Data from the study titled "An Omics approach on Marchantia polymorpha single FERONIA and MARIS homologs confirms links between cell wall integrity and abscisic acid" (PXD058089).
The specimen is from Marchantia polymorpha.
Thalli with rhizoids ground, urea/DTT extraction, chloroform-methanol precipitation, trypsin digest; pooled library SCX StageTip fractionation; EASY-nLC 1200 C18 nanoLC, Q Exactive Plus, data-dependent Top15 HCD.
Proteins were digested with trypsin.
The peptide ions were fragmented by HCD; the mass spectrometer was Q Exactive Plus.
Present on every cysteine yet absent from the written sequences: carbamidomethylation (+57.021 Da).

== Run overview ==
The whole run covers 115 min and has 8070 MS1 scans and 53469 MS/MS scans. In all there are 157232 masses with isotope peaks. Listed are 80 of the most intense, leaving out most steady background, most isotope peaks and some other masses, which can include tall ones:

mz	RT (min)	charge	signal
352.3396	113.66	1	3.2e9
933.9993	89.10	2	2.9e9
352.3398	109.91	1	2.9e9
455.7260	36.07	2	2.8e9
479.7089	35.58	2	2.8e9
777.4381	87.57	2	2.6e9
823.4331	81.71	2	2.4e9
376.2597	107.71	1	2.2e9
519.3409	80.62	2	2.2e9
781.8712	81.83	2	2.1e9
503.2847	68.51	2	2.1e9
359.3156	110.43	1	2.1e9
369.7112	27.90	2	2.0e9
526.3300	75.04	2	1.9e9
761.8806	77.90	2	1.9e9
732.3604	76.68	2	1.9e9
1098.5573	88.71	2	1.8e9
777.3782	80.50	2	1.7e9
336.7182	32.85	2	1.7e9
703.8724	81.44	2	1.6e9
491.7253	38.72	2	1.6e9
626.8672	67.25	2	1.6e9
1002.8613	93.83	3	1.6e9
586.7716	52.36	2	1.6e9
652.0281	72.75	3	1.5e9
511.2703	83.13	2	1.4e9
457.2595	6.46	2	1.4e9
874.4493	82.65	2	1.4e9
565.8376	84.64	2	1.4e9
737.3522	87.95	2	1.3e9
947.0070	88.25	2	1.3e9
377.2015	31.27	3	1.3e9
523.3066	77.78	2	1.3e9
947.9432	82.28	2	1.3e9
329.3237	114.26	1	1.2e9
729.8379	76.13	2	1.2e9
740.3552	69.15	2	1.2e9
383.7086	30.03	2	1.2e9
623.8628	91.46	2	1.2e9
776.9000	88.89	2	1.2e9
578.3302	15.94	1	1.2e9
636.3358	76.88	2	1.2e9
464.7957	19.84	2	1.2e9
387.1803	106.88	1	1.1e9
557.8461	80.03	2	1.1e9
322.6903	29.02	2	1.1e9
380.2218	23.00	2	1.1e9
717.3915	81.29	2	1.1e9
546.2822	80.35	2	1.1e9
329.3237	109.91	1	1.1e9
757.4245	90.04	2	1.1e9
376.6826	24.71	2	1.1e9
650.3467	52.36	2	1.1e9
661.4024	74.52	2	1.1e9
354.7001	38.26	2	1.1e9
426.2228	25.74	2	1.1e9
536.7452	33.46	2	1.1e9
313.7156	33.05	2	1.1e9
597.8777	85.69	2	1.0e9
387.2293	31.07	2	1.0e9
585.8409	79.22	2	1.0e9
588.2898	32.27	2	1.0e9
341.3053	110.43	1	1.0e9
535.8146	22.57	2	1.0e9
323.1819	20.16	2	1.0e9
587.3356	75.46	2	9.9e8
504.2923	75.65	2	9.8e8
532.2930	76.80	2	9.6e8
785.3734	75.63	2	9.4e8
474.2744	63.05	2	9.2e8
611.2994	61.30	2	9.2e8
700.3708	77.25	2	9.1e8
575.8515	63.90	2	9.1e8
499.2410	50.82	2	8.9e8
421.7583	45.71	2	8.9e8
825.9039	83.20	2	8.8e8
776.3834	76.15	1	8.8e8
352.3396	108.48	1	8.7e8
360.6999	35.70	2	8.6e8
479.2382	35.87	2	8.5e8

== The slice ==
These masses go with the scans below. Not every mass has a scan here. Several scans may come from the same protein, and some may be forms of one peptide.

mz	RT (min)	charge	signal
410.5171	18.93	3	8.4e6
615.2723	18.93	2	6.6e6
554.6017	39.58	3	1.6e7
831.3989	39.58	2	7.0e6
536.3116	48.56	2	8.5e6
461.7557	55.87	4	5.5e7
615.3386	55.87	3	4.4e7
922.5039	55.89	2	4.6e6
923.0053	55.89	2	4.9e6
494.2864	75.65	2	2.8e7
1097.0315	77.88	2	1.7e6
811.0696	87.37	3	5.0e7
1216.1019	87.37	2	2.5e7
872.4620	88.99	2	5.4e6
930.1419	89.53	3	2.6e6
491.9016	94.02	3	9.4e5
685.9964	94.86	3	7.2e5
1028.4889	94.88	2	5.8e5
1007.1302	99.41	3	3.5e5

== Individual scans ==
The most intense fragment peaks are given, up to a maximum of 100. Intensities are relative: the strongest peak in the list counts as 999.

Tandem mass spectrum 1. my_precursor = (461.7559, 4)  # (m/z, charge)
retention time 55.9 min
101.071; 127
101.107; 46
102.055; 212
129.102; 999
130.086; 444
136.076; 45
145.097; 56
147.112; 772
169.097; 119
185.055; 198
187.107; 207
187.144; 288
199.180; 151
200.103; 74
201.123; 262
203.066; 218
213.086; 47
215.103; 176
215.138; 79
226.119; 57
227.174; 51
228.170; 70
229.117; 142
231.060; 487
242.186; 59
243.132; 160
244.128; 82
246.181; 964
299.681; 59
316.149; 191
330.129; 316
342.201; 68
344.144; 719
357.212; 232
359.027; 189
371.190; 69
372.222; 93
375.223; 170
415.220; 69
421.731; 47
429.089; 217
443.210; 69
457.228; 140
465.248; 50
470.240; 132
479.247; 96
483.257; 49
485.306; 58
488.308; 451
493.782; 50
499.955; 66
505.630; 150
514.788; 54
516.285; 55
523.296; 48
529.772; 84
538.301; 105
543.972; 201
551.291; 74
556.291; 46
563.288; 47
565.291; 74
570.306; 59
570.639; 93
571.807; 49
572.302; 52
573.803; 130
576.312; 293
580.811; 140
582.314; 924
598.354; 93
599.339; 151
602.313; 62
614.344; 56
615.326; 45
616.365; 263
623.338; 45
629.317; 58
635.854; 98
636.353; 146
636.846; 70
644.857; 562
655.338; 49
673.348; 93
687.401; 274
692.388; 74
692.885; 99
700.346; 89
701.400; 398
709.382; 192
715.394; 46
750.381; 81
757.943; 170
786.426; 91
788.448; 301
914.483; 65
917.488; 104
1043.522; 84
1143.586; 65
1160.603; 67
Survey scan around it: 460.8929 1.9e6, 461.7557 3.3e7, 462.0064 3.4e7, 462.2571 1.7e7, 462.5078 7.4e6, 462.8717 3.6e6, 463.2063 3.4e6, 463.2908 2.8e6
What it could be: {"VDDLIKDKETAQLEVK": "99%"}
Identified fragments:
ion	m/z
imm. Q	101.071
imm. K	101.107
imm. E	102.055
y1-18	129.102
y1-17	130.086
y1	147.112
a2	187.107
int. LI-28	199.180
int. AQ	200.103
int. DL-28	201.123
int. DD-28	203.066
b2	215.103
int. LE-28	215.138
int. LI	227.174
y2-18	228.170
int. DL	229.117
int. DD	231.060
int. IK	242.186
int. LE	243.132
int. KD	244.128
y2	246.181
y5-18^2	299.681
b3	330.129
int. DLI	342.201
int. DDL	344.144
y3-18	357.212
int. QLE	371.190
int. KDK	372.222
y3	375.223
a4	415.220
b4	443.210
int. DDLI	457.228
int. IKDK	485.306
y4	488.308
y13^3	505.630
y9-17^2	514.788
y9^2	523.296
y14^3	543.972
b5	556.291
y10-18^2	571.807
y10-17^2	572.302
y10^2	580.811
y15^3	582.314
y5-18	598.354
y5-17	599.339
y5	616.365
y11-18^2	635.854
y11-18^2 13C	636.353
y11^2	644.857
y6	687.401
y12-18^2	692.388
y12-17^2	692.885
y12^2	701.400
y13^2	757.943
y7	788.448
y8	917.488
y10-17	1143.586
y10	1160.603

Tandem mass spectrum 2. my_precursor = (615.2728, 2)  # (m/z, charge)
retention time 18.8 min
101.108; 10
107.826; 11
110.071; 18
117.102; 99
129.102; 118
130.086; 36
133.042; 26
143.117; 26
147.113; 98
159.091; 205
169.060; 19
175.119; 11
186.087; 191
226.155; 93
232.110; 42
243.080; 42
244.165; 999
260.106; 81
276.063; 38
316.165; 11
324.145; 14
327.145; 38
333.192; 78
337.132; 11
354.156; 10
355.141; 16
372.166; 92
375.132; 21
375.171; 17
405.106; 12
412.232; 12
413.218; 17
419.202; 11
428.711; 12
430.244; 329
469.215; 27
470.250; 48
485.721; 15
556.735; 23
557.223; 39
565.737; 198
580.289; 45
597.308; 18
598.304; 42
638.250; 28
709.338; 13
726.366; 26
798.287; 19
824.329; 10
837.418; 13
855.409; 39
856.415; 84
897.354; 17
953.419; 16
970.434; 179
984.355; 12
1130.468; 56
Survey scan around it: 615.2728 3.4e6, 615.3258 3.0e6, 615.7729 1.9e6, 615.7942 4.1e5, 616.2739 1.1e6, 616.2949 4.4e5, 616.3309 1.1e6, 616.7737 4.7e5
What it could be: {"VCDEQQHWK": "99%"}
Identified fragments:
ion	m/z
imm. K	101.108
imm. H	110.071
y1-18	129.102
y1-17	130.086
imm. C(cam)	133.042
y1	147.113
imm. W	159.091
a2	232.110
b2	260.106
y2-17	316.165
y2	333.192
b3	375.132
int. CDE	405.106
y6-18^2	419.202
y3	470.250
y7^2	485.721
y8-18^2	556.735
y8-17^2	557.223
y8^2	565.737
y4	598.304
y5-17	709.338
y5	726.366
y6	855.409
b7	897.354
y7	970.434
y8	1130.468

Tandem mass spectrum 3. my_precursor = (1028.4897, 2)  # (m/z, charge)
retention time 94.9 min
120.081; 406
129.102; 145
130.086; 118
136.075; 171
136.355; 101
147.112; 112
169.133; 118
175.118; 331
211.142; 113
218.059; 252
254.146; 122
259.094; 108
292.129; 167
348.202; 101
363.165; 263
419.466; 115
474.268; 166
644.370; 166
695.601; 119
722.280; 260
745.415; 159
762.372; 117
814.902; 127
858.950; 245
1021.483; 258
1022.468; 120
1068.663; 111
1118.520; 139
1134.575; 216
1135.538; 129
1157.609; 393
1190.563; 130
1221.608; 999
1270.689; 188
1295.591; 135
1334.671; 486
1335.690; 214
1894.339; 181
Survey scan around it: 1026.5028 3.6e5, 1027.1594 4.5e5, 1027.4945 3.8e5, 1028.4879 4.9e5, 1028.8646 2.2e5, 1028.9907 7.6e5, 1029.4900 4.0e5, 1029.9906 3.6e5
What it could be: {"GCFDELISLM[Oxidation]ETGLGLER": "99%"}
Identified fragments:
ion	m/z
imm. F	120.081
y1	175.118
b2	218.059
y4	474.268
y6	644.370
b6	722.280
y7	745.415
y9	1021.483
b10-64	1118.520
y10	1134.575
y11-64	1157.609
y11	1221.608
y12-64	1270.689

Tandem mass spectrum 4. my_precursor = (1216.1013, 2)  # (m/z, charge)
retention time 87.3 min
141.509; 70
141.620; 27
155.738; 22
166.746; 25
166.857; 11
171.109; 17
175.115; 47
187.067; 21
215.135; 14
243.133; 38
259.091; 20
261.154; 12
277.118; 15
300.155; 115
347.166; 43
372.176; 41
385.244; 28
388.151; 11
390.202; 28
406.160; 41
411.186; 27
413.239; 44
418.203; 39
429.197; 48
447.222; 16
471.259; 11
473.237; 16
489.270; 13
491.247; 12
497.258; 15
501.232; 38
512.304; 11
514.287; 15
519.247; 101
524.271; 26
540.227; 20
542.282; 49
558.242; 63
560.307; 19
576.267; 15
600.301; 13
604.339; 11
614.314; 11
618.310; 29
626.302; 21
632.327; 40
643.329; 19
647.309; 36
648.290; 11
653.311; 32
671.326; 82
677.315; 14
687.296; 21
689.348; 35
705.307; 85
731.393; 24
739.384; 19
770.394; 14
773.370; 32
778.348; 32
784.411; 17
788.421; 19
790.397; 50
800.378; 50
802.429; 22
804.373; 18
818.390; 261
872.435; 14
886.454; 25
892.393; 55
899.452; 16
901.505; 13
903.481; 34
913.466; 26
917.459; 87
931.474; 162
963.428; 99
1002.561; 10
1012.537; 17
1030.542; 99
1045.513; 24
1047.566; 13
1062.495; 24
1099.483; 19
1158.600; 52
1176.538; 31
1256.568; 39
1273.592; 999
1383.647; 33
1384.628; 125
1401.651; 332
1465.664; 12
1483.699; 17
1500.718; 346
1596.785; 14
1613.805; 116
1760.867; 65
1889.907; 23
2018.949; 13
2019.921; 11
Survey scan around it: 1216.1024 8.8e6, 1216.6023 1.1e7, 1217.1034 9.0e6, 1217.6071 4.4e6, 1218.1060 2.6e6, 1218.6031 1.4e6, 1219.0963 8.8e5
What it could be: {"LGEIEEFIVQPNVANMQTAGDR": "99%"}
Identified fragments:
ion	m/z
int. EI	243.133
int. EE	259.091
int. EF	277.118
b3	300.155
y3	347.166
int. EIE	372.176
a4	385.244
int. EEF-18	388.151
int. EFI	390.202
int. EEF	406.160
b4	413.239
y4	418.203
int. GEIE	429.197
int. EFIV	489.270
a5	514.287
y5	519.247
b5-18	524.271
b5	542.282
a6	643.329
y6	647.309
b6-18	653.311
b6	671.326
y7	778.348
a7	790.397
b7-18	800.378
b7	818.390
y8	892.393
a8	903.481
b8-18	913.466
b8	931.474
y9	963.428
b9-18	1012.537
b9	1030.542
y10	1062.495
b10	1158.600
y11	1176.538
y12-17	1256.568
y12	1273.592
y13-18	1383.647
y13-17	1384.628
y13	1401.651
y14-17	1483.699
y14	1500.718
y15-17	1596.785
y15	1613.805
y16	1760.867
y17	1889.907
y18	2018.949

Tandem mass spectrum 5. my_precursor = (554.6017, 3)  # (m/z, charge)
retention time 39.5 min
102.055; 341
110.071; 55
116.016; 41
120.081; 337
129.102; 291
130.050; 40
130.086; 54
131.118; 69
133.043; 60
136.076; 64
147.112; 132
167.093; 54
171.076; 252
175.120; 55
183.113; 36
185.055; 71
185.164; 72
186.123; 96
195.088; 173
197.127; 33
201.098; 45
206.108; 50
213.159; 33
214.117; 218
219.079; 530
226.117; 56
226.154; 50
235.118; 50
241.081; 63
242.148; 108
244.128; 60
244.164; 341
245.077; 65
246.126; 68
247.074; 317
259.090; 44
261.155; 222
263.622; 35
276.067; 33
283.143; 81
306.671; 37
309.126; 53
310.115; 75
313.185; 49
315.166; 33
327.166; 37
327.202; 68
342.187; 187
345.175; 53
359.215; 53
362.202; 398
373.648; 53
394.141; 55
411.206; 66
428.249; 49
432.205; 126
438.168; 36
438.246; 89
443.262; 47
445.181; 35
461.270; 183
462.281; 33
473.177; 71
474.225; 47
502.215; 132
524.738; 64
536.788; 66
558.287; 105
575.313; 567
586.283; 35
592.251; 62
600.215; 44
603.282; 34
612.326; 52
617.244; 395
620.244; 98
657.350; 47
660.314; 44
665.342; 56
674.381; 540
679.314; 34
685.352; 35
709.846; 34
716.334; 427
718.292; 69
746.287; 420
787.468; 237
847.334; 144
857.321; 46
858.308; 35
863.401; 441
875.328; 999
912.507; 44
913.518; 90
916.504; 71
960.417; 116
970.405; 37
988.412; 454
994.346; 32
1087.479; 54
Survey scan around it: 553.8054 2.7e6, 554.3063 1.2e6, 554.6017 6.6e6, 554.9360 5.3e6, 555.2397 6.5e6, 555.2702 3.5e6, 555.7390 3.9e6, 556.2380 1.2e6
What it could be: {"RGQCDEELVNVTNK": "99%"}
Identified fragments:
ion	m/z
imm. E	102.055
y1-18	129.102
y1-17	130.086
imm. C(cam)	133.043
y1	147.112
int. LV-28	185.164
int. VN-28	186.123
int. LV	213.159
int. VN	214.117
int. EE-18	241.081
y2-17	244.128
int. DE	245.077
int. EE	259.090
y2	261.155
int. CD	276.067
b5^2	309.126
int. VNV	313.185
int. NVT	315.166
int. LVN	327.202
b3	342.187
y3-17	345.175
y3	362.202
b6^2	373.648
b7^2	438.168
y4-18	443.262
y4	461.270
a4	474.225
b4	502.215
y5-17	558.287
y5	575.313
b5-17	600.215
b5	617.244
y6-17	657.350
y6	674.381
a6	718.292
b6	746.287
y7	787.468
a7	847.334
b7-18	857.321
b7-17	858.308
b7	875.328
y8	916.504
a8	960.417
b8-18	970.405
b8	988.412
b9	1087.479
Likely interfering peptide: DMFYDGHPK/2 at m/z 555.24, with y2 244.164, b2 247.074, b3 394.141, y4 438.246, y6 716.334, y7 863.401

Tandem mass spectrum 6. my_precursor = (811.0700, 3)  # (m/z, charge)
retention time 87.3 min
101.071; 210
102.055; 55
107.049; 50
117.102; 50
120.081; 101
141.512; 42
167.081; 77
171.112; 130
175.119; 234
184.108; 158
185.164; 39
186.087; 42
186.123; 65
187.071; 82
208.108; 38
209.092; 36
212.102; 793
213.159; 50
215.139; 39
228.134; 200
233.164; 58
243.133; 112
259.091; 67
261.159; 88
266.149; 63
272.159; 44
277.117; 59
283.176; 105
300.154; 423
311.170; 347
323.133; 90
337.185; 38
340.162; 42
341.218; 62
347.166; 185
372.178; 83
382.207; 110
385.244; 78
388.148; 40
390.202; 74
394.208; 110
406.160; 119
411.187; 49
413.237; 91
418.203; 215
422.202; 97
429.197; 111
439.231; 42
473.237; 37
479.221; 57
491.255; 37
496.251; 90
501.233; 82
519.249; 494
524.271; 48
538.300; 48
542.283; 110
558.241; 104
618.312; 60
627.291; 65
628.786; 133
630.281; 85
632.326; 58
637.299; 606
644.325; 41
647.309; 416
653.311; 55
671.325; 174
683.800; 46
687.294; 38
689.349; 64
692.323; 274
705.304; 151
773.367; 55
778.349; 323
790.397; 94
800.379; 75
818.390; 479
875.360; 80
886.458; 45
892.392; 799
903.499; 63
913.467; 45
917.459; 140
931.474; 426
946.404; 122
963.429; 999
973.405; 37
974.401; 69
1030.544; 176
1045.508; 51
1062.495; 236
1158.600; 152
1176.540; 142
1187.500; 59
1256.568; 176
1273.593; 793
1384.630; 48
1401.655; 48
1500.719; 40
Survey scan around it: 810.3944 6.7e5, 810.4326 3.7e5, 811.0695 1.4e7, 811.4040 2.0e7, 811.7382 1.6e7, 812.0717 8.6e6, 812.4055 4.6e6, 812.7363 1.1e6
The same neutral mass as scan 4, in a different charge state and at about the same time. The peaks in common include scan 4's y7, y8, y9, y10, y11, y12, y13 and y14.
What it could be: {"LGEIEEFIVQPNVANMQTAGDR": "99%"}
Identified fragments:
ion	m/z
imm. Q	101.071
imm. E	102.055
imm. F	120.081
b2	171.112
y1	175.119
int. PN-28	184.108
int. IV-28	185.164
int. AN	186.087
int. GE	187.071
int. PN	212.102
int. IV	213.159
int. EI-28	215.139
int. VQ	228.134
int. FI-28	233.164
int. EI	243.133
int. EE	259.091
int. FI	261.159
a3	272.159
int. EF	277.117
b3	300.154
int. PNV	311.170
int. QPN	340.162
int. IVQ	341.218
y3	347.166
int. EIE	372.178
int. PNVA	382.207
a4	385.244
int. EEF-18	388.148
int. EFI	390.202
int. EEF	406.160
b4	413.237
y4	418.203
int. GEIE	429.197
int. VQPN	439.231
int. PNVAN	496.251
y5	519.249
b5-18	524.271
b5	542.283
int. PNVANM	627.291
y12-17^2	628.786
y6-17	630.281
y12^2	637.299
y6	647.309
b6-18	653.311
b6	671.325
y13-18^2	692.323
y21^3	773.367
y7	778.349
a7	790.397
b7-18	800.379
b7	818.390
y8-17	875.360
y8	892.392
b8-18	913.467
b8	931.474
y9-17	946.404
y9	963.429
b9	1030.544
y10	1062.495
b10	1158.600
y11	1176.540
y12-17	1256.568
y12	1273.593
y13-17	1384.630
y13	1401.655
y14	1500.719

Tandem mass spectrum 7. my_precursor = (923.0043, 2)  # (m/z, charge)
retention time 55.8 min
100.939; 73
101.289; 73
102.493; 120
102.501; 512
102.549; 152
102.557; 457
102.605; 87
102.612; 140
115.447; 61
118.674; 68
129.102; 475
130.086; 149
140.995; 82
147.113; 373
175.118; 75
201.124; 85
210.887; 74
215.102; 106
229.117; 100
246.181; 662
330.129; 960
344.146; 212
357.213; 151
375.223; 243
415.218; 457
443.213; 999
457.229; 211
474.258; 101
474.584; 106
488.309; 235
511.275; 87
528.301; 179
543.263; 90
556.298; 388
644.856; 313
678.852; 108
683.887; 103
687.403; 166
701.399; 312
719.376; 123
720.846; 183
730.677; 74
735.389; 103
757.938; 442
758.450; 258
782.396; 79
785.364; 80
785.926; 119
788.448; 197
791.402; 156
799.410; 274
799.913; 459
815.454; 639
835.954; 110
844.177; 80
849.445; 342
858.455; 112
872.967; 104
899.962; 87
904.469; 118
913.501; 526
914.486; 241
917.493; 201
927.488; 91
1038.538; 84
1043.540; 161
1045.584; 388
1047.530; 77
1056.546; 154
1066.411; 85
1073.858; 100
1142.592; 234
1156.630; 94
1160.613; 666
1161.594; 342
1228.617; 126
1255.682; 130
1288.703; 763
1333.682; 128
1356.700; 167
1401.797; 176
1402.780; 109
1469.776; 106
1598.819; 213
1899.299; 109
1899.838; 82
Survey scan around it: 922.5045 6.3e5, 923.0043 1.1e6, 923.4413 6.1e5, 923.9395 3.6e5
What it could be: {"VDDLIKDKETAQLEVK isolated at M+1": "99%"}
Identified fragments:
ion	m/z
y1-18	129.102
y1-17	130.086
y1	147.113
int. DL-28	201.124
b2	215.102
int. DL	229.117
y2	246.181
b3	330.129
int. DDL	344.146
y3-18	357.213
y3	375.223
a4	415.218
b4	443.213
int. DDLI	457.229
y4	488.309
a5	528.301
b5	556.298
y11^2	644.856
b12^2	678.852
y6	687.403
y12^2	701.399
b13^2	735.389
y13^2	757.938
b7-17	782.396
y7	788.448
b14-17^2	791.402
b7	799.410
b14^2	799.913
y14^2	815.454
b15^2	849.445
y15^2	872.967
p-18^2	913.501
y8	917.493
b9-18	1038.538
y9	1045.584
b9	1056.546
y10-18	1142.592
y10	1160.613
y11	1288.703
b12	1356.700
y12	1401.797
b13	1469.776
b14	1598.819

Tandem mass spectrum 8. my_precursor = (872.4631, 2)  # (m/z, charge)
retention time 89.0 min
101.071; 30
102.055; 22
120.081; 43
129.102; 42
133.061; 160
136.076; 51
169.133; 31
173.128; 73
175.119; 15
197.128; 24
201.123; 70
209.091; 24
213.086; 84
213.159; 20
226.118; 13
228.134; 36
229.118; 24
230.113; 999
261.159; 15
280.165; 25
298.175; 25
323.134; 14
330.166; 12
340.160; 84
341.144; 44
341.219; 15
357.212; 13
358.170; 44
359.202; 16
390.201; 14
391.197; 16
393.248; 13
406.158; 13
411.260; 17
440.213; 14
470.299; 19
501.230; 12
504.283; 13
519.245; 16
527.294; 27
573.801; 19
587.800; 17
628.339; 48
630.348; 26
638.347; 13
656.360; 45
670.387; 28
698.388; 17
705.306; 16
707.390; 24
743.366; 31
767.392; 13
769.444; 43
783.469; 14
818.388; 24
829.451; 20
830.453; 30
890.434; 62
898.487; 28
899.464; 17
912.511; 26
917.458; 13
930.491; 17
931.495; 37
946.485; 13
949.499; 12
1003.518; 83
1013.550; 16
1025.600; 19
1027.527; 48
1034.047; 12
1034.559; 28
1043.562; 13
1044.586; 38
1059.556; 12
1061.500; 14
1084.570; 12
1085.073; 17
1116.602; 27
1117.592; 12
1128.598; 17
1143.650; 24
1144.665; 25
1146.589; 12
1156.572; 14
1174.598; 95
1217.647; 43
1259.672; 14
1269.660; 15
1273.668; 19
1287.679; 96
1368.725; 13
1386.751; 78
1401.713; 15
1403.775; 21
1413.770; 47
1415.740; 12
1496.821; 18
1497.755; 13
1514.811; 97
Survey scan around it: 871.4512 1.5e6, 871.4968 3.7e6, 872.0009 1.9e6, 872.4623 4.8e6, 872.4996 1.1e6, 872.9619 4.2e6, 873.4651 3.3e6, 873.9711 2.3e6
What it could be: {"IDKLGEIEEFIVQPN": "99%"}
Identified fragments:
ion	m/z
imm. Q	101.071
imm. E	102.055
imm. F	120.081
y1	133.061
a2	201.123
y2-17	213.086
int. IV	213.159
int. QP	226.118
int. VQ	228.134
b2	229.118
y2	230.113
int. FI	261.159
y3-18	340.160
y3-17	341.144
int. IVQ	341.219
b3	357.212
y3	358.170
int. EFI	390.201
int. EEF	406.158
y4-17	440.213
b4	470.299
int. IEEF	519.245
b10^2	587.800
b6-18	638.347
b6	656.360
b7	769.444
b8	898.487
b9	1027.527
b10	1174.598
b11-18	1269.660
b11	1287.679
b12-18	1368.725
b12	1386.751
b13	1514.811

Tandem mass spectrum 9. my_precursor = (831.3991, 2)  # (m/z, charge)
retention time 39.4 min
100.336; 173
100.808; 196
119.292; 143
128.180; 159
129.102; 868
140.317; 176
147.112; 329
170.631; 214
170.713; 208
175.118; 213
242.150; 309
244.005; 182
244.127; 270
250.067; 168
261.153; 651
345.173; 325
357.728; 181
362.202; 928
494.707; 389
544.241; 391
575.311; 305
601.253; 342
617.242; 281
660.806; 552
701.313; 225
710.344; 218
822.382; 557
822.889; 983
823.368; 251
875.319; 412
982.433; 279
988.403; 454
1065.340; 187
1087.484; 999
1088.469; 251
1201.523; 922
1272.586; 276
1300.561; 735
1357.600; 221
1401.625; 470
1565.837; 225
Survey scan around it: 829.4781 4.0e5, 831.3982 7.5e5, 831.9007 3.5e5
The same neutral mass as scan 5, in a different charge state and at about the same time. Recurring here: that scan's b5, b7, b8, b9, y1, y2, y3 and y5.
What it could be: {"RGQCDEELVNVTNK": "99%"}
Identified fragments:
ion	m/z
y1-18	129.102
y1	147.112
y2-17	244.127
y2	261.153
y3-17	345.173
y3	362.202
b8^2	494.707
b9^2	544.241
y5	575.311
b10^2	601.253
b5	617.242
y11^2	660.806
b12^2	701.313
p-18^2	822.382
p-17^2	822.889
b7	875.319
b8	988.403
b9	1087.484
b10	1201.523
b12	1401.625

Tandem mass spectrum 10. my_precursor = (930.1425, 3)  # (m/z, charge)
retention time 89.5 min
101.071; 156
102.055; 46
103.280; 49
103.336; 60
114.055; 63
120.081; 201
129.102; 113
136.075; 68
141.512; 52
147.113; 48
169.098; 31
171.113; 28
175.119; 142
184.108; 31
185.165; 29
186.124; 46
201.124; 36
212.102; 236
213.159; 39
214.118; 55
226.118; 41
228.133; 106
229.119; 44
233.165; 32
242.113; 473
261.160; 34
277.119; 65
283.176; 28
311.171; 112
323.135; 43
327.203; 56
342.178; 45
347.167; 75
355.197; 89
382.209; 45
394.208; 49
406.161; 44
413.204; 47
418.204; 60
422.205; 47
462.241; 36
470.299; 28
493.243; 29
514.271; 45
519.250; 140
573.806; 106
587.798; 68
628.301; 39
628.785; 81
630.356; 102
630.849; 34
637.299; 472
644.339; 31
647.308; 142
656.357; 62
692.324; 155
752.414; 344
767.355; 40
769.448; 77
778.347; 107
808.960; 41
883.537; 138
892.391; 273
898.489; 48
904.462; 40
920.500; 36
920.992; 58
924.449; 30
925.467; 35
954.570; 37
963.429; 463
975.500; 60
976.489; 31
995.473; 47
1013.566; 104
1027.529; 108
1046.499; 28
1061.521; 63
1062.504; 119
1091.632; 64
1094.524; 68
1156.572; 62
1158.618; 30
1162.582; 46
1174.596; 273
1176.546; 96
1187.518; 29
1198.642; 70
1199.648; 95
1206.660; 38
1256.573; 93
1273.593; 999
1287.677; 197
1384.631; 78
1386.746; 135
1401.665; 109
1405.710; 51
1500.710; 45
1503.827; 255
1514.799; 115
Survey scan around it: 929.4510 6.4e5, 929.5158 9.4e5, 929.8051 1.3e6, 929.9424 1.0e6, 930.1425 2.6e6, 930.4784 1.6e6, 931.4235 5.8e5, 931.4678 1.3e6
What it could be: {"IDKLGEIEEFIVQPNVANMQTAGDR isolated at M+1": "99%"}
Identified fragments:
ion	m/z
imm. Q	101.071
imm. E	102.055
imm. F	120.081
int. LG	171.113
y1	175.119
int. PN-28	184.108
int. IV-28	185.165
int. NV-28	186.124
a2	201.124
int. PN	212.102
int. IV	213.159
int. NV	214.118
int. QP	226.118
int. VQ	228.133
b2	229.119
int. FI-28	233.165
int. FI	261.160
int. EF	277.119
int. PNV	311.171
y3	347.167
int. PNVA	382.209
int. EEF	406.161
y4	418.204
b4	470.299
b9^2	514.271
y5	519.250
b10^2	587.798
y12-18^2	628.301
y12-17^2	628.785
y12^2	637.299
b11^2	644.339
y6	647.308
b6	656.357
y13-18^2	692.324
b7-17	752.414
b7	769.448
y7	778.347
y8	892.391
b8	898.489
b16-17^2	904.462
y9	963.429
b9	1027.529
y10	1062.504
b10-18	1156.572
b10	1174.596
y11	1176.546
y12-17	1256.573
y12	1273.593
b11	1287.677
y13-17	1384.631
b12	1386.746
y13	1401.665
y14	1500.710
b13	1514.799

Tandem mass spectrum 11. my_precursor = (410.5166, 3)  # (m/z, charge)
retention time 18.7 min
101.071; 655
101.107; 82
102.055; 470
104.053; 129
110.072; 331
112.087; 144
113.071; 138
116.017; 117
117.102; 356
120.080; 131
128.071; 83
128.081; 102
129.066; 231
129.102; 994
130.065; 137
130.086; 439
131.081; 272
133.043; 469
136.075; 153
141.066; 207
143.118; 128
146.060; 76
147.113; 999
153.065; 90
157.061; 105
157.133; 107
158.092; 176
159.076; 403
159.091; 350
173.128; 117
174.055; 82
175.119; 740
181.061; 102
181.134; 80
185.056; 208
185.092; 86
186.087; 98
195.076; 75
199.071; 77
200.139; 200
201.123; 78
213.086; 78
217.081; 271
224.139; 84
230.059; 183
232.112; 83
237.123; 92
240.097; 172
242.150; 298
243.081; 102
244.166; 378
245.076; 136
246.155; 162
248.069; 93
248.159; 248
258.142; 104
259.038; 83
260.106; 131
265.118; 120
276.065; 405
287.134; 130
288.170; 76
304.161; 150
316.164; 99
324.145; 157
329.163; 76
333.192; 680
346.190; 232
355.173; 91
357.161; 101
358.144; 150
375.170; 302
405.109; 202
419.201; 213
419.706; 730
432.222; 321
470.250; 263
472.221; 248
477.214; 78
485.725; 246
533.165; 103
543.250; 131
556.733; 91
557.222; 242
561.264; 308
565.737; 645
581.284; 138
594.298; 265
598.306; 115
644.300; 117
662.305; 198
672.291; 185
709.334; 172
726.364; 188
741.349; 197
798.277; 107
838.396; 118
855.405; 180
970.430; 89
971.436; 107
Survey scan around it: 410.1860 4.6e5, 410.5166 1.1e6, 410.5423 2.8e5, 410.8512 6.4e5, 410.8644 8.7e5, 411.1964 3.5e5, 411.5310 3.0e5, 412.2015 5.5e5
The same neutral mass as scan 2, in a different charge state and at about the same time. Recurring here: that scan's y2, y3, y4, y5, y6, y7, y7^2 and y8^2.
What it could be: {"VCDEQQHWK": "99%"}
Identified fragments:
ion	m/z
imm. Q	101.071
imm. K	101.107
imm. E	102.055
imm. H	110.072
y1-18	129.102
y1-17	130.086
imm. C(cam)	133.043
y1	147.113
imm. W	159.091
a2	232.112
b2	260.106
y2-17	316.164
y2	333.192
y5-17^2	355.173
int. CDE	405.109
y6-18^2	419.201
y3	470.250
y7-17^2	477.214
y7^2	485.725
int. CDEQ	533.165
y8-18^2	556.733
y8-17^2	557.222
y8^2	565.737
y4-17	581.284
y4	598.306
y5-17	709.334
y5	726.364
y6-17	838.396
y6	855.405
y7	970.430
y7 13C	971.436

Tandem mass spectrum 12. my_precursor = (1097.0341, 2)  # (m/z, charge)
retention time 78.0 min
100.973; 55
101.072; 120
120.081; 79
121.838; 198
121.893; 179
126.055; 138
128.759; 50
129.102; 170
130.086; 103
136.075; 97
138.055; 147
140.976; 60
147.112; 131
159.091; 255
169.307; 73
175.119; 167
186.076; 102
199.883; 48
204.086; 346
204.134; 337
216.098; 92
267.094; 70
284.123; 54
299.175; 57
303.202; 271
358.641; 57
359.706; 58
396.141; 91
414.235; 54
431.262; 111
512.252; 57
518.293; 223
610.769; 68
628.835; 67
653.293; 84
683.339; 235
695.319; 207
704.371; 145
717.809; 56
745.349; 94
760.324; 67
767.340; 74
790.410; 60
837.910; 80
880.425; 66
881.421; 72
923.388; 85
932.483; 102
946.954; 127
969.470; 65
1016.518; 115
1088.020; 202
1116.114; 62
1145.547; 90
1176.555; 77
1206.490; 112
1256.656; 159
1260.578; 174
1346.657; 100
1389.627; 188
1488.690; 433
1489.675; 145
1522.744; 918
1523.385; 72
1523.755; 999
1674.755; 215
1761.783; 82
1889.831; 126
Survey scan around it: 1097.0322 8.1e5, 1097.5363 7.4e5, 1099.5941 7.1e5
What it could be: {"AVEFANRVEEDEVWSQVGK isolated at M+1": "99%"}
Identified fragments:
ion	m/z
imm. Q	101.072
imm. F	120.081
y1-18	129.102
y1-17	130.086
y1	147.112
imm. W	159.091
y2	204.134
int. SQ	216.098
y3	303.202
y4-17	414.235
y4	431.262
y5	518.293
y11^2	653.293
b12^2	695.319
y6	704.371
y14^2	837.910
b15^2	881.421
y8	932.483
y16^2	946.954
b9	1016.518
p-17^2	1088.020
b10	1145.547
y10	1176.555
b11	1260.578
b12	1389.627
b13	1488.690
b14	1674.755
b15	1761.783
b16	1889.831

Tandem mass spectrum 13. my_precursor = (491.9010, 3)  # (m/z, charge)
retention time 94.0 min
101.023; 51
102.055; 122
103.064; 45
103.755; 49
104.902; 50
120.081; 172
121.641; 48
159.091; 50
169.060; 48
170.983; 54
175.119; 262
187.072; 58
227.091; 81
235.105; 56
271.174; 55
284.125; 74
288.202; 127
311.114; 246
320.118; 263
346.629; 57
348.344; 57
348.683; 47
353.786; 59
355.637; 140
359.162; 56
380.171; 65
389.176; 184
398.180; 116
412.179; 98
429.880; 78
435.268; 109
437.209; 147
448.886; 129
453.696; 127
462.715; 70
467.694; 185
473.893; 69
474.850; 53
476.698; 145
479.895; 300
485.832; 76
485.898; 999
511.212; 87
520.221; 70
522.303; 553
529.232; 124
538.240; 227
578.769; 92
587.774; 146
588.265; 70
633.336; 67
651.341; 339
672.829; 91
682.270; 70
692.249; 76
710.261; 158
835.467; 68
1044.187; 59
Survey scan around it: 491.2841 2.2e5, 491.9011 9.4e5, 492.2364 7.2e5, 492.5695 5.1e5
What it could be: {"EGLVSDAIESFIR with a calcium ion in place of two protons (+37.947 Da) (unlocalised)": "90%"}
Identified fragments:
ion	m/z
a1	102.055
imm. F	120.081
b2-18	169.060
y1	175.119
b2	187.072
int. SF	235.105
y2-17	271.174
y2	288.202
y11^3	429.880
y3	435.268
y12^3	448.886
p-18^3	485.898
y4	522.303
y9-18^2	529.232
y9^2	538.240
y10-18^2	578.769
y10^2	587.774
y5-18	633.336
y5	651.341
y12^2	672.829
a7	682.270
b7-18	692.249
b7	710.261
y7	835.467

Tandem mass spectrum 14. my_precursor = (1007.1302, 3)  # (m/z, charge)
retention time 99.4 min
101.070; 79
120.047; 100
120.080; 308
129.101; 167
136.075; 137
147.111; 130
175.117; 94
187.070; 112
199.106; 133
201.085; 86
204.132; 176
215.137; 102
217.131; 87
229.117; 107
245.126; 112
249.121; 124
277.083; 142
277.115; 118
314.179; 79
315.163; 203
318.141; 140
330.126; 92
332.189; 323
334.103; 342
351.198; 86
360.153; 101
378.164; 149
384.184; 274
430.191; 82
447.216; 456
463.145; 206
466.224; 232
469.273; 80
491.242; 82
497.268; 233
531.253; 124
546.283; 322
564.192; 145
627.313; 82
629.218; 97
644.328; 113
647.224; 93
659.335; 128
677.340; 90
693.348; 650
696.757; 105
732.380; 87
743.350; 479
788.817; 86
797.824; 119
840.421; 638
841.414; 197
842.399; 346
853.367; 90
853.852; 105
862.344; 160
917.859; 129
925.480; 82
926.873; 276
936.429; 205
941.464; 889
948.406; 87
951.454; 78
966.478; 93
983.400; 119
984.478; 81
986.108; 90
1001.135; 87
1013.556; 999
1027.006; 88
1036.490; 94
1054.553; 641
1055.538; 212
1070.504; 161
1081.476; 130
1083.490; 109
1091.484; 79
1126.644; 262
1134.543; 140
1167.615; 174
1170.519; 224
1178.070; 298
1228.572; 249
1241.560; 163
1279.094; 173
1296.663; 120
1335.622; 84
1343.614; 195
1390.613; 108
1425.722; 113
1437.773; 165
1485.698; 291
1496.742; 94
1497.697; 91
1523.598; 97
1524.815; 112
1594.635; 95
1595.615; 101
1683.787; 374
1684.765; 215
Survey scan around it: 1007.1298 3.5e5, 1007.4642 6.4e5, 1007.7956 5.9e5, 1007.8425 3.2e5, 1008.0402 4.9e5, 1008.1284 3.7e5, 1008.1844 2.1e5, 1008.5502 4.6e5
What it could be: {"DAM[Oxidation]ETTSQSGDRDLAEELLTFFVDQGK": "99%"}
Identified fragments:
ion	m/z
imm. Q	101.070
imm. F	120.080
y1-18	129.101
y1	147.111
b2	187.070
int. AE	201.085
y2	204.132
int. LT	215.137
int. DL	229.117
int. TF	249.121
int. M[Oxidation]E	277.083
y3-18	314.179
y3-17	315.163
int. AEE	330.126
y3	332.189
b3	334.103
y4-17	430.191
y4	447.216
b4	463.145
y5	546.283
b5	564.192
b6-18	647.224
y6	693.348
b13-18^2	696.757
b15-18^2	788.817
b15^2	797.824
y7	840.421
b16-17^2	853.852
b16^2	862.344
b17-18^2	917.859
b17^2	926.873
y8	941.464
b18^2	983.400
p-18^3	1001.135
y18^2	1027.006
y9	1054.553
y19^2	1070.504
b20-18^2	1081.476
y20^2	1134.543
y10	1167.615
y21^2	1178.070
y22^2	1228.572
y23^2	1279.094
y11	1296.663
y24^2	1343.614
y12	1425.722
y13	1496.742
b14	1523.598
b15	1594.635

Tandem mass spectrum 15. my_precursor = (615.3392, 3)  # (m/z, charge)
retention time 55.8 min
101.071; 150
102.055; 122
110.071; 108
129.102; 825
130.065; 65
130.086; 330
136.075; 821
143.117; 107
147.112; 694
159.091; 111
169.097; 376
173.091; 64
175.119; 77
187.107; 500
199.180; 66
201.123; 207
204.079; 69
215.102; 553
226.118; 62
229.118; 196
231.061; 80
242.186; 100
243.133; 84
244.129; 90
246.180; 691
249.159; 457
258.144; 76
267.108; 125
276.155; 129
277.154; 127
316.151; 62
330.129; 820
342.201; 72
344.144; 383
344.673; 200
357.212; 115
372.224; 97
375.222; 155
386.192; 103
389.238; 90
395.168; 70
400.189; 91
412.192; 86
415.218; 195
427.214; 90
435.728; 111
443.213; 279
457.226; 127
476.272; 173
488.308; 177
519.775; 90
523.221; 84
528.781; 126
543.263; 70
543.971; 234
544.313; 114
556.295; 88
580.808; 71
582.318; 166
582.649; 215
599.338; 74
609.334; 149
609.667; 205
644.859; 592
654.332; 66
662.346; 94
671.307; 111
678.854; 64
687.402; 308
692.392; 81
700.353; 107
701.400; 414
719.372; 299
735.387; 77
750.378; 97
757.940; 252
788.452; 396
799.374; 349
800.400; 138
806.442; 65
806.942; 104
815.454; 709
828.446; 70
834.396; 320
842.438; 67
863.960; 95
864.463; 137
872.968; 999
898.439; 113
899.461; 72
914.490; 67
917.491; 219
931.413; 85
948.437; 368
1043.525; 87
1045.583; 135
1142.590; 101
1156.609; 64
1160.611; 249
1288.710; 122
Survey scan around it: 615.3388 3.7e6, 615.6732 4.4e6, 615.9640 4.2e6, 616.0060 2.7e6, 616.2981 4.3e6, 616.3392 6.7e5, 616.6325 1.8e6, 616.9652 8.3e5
The same neutral mass as scan 1, in a different charge state and at about the same time. Recurring here: that scan's y8, y10, y10^2, y11^2, y12^2, y13^2, y14^3 and y15^3.
What it could be: {"VDDLIKDKETAQLEVK": "99%"}
Identified fragments:
ion	m/z
imm. Q	101.071
imm. E	102.055
y1-18	129.102
y1-17	130.086
y1	147.112
int. TA	173.091
a2	187.107
int. DL-28	201.123
b2	215.102
int. DL	229.118
int. DD	231.061
int. IK	242.186
int. LE	243.133
int. KD	244.129
y2	246.180
int. KE	258.144
b3	330.129
int. DLI	342.201
int. DDL	344.144
y3-18	357.212
int. KDK	372.224
y3	375.222
a4	415.218
b4	443.213
int. DDLI	457.226
y4	488.308
b9-18^2	519.775
b9^2	528.781
y14^3	543.971
b5	556.295
y10^2	580.808
y15^3	582.318
y15^3 13C	582.649
y5-17	599.338
p-18^3	609.334
p-17^3	609.667
y11^2	644.859
b12^2	678.854
y6	687.402
y12-18^2	692.392
y12^2	701.400
b13^2	735.387
y13^2	757.940
y7	788.452
y14-18^2	806.442
y14-17^2	806.942
y14^2	815.454
y15-18^2	863.960
y15-17^2	864.463
y15^2	872.968
y8	917.491
y9	1045.583
y10	1160.611
y11	1288.710

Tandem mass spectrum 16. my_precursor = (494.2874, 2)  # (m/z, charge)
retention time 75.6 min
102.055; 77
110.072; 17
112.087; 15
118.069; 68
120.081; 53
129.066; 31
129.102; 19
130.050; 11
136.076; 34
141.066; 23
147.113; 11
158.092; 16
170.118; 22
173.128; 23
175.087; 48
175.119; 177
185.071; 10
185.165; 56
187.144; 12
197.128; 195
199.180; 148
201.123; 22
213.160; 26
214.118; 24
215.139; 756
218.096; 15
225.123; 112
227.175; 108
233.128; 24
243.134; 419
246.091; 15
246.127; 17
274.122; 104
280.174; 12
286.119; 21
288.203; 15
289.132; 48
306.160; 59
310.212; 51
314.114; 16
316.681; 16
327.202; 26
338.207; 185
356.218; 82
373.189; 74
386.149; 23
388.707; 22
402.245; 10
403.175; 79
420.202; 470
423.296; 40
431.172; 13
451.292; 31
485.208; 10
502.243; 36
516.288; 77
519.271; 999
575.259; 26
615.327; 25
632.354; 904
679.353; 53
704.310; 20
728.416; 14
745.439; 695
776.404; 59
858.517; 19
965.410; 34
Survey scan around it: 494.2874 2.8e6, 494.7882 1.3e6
What it could be: {"ELLLVNMR": "99%"}
Identified fragments:
ion	m/z
a1	102.055
imm. R-17	112.087
y1-17	158.092
y1	175.119
int. LV-28	185.165
int. LL-28	199.180
int. LV	213.160
int. VN	214.118
a2	215.139
int. NM-28	218.096
b2-18	225.123
int. LL	227.175
b2	243.134
int. NM	246.091
y2-17	289.132
y2	306.160
y5^2	316.681
int. LVN	327.202
b3-18	338.207
b3	356.218
y3-17	403.175
y3	420.202
b4-18	451.292
y4-17	502.243
y4	519.271
y5-17	615.327
y5	632.354
y6-17	728.416
y6	745.439
y7	858.517

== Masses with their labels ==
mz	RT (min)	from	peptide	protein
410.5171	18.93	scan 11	VCDEQQHWK	Clathrin heavy chain (A0A176VTJ1)
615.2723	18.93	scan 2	VCDEQQHWK	Clathrin heavy chain (A0A176VTJ1)
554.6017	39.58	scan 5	RGQCDEELVNVTNK	Clathrin heavy chain (A0A176VTJ1)
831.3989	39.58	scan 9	RGQCDEELVNVTNK	Clathrin heavy chain (A0A176VTJ1)
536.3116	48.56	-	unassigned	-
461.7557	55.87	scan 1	VDDLIKDKETAQLEVK	Clathrin heavy chain (A0A176VTJ1)
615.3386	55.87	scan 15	VDDLIKDKETAQLEVK	Clathrin heavy chain (A0A176VTJ1)
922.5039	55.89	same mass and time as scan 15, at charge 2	VDDLIKDKETAQLEVK	Clathrin heavy chain (A0A176VTJ1)
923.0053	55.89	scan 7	VDDLIKDKETAQLEVK isolated at M+1	Clathrin heavy chain (A0A176VTJ1)
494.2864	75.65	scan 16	ELLLVNMR	Clathrin heavy chain (A0A176VTJ1)
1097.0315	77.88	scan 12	AVEFANRVEEDEVWSQVGK isolated at M+1	Clathrin heavy chain (A0A176VTJ1)
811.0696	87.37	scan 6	LGEIEEFIVQPNVANMQTAGDR	Clathrin heavy chain (A0A176VTJ1)
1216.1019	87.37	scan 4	LGEIEEFIVQPNVANMQTAGDR	Clathrin heavy chain (A0A176VTJ1)
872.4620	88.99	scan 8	IDKLGEIEEFIVQPN	Clathrin heavy chain (A0A176VTJ1)
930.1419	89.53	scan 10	IDKLGEIEEFIVQPNVANMQTAGDR isolated at M+1	Clathrin heavy chain (A0A176VTJ1)
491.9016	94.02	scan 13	EGLVSDAIESFIR with a calcium ion in place of two protons (+37.947 Da); the site is not settled	Clathrin heavy chain (A0A176VTJ1)
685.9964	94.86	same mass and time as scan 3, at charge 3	GCFDELISLM[Oxidation]ETGLGLER	Clathrin heavy chain (A0A176VTJ1)
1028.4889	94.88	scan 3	GCFDELISLM[Oxidation]ETGLGLER	Clathrin heavy chain (A0A176VTJ1)
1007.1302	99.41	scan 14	DAM[Oxidation]ETTSQSGDRDLAEELLTFFVDQGK	Clathrin heavy chain (A0A176VTJ1)

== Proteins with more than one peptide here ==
- Scans 1, 2, 3, 4, 5, 6, 7, 8, 9, 10, 11, 12, 13, 14, 15 and 16: 11 peptides of Clathrin heavy chain (AXG93_2402s1260, A0A176VTJ1). These scans cover residues 683-690, 937-950, 1109-1127, 1132-1144, 1194-1218, 1308-1325, 1365-1373, 1550-1576 and 1624-1639 of its 1702 residues.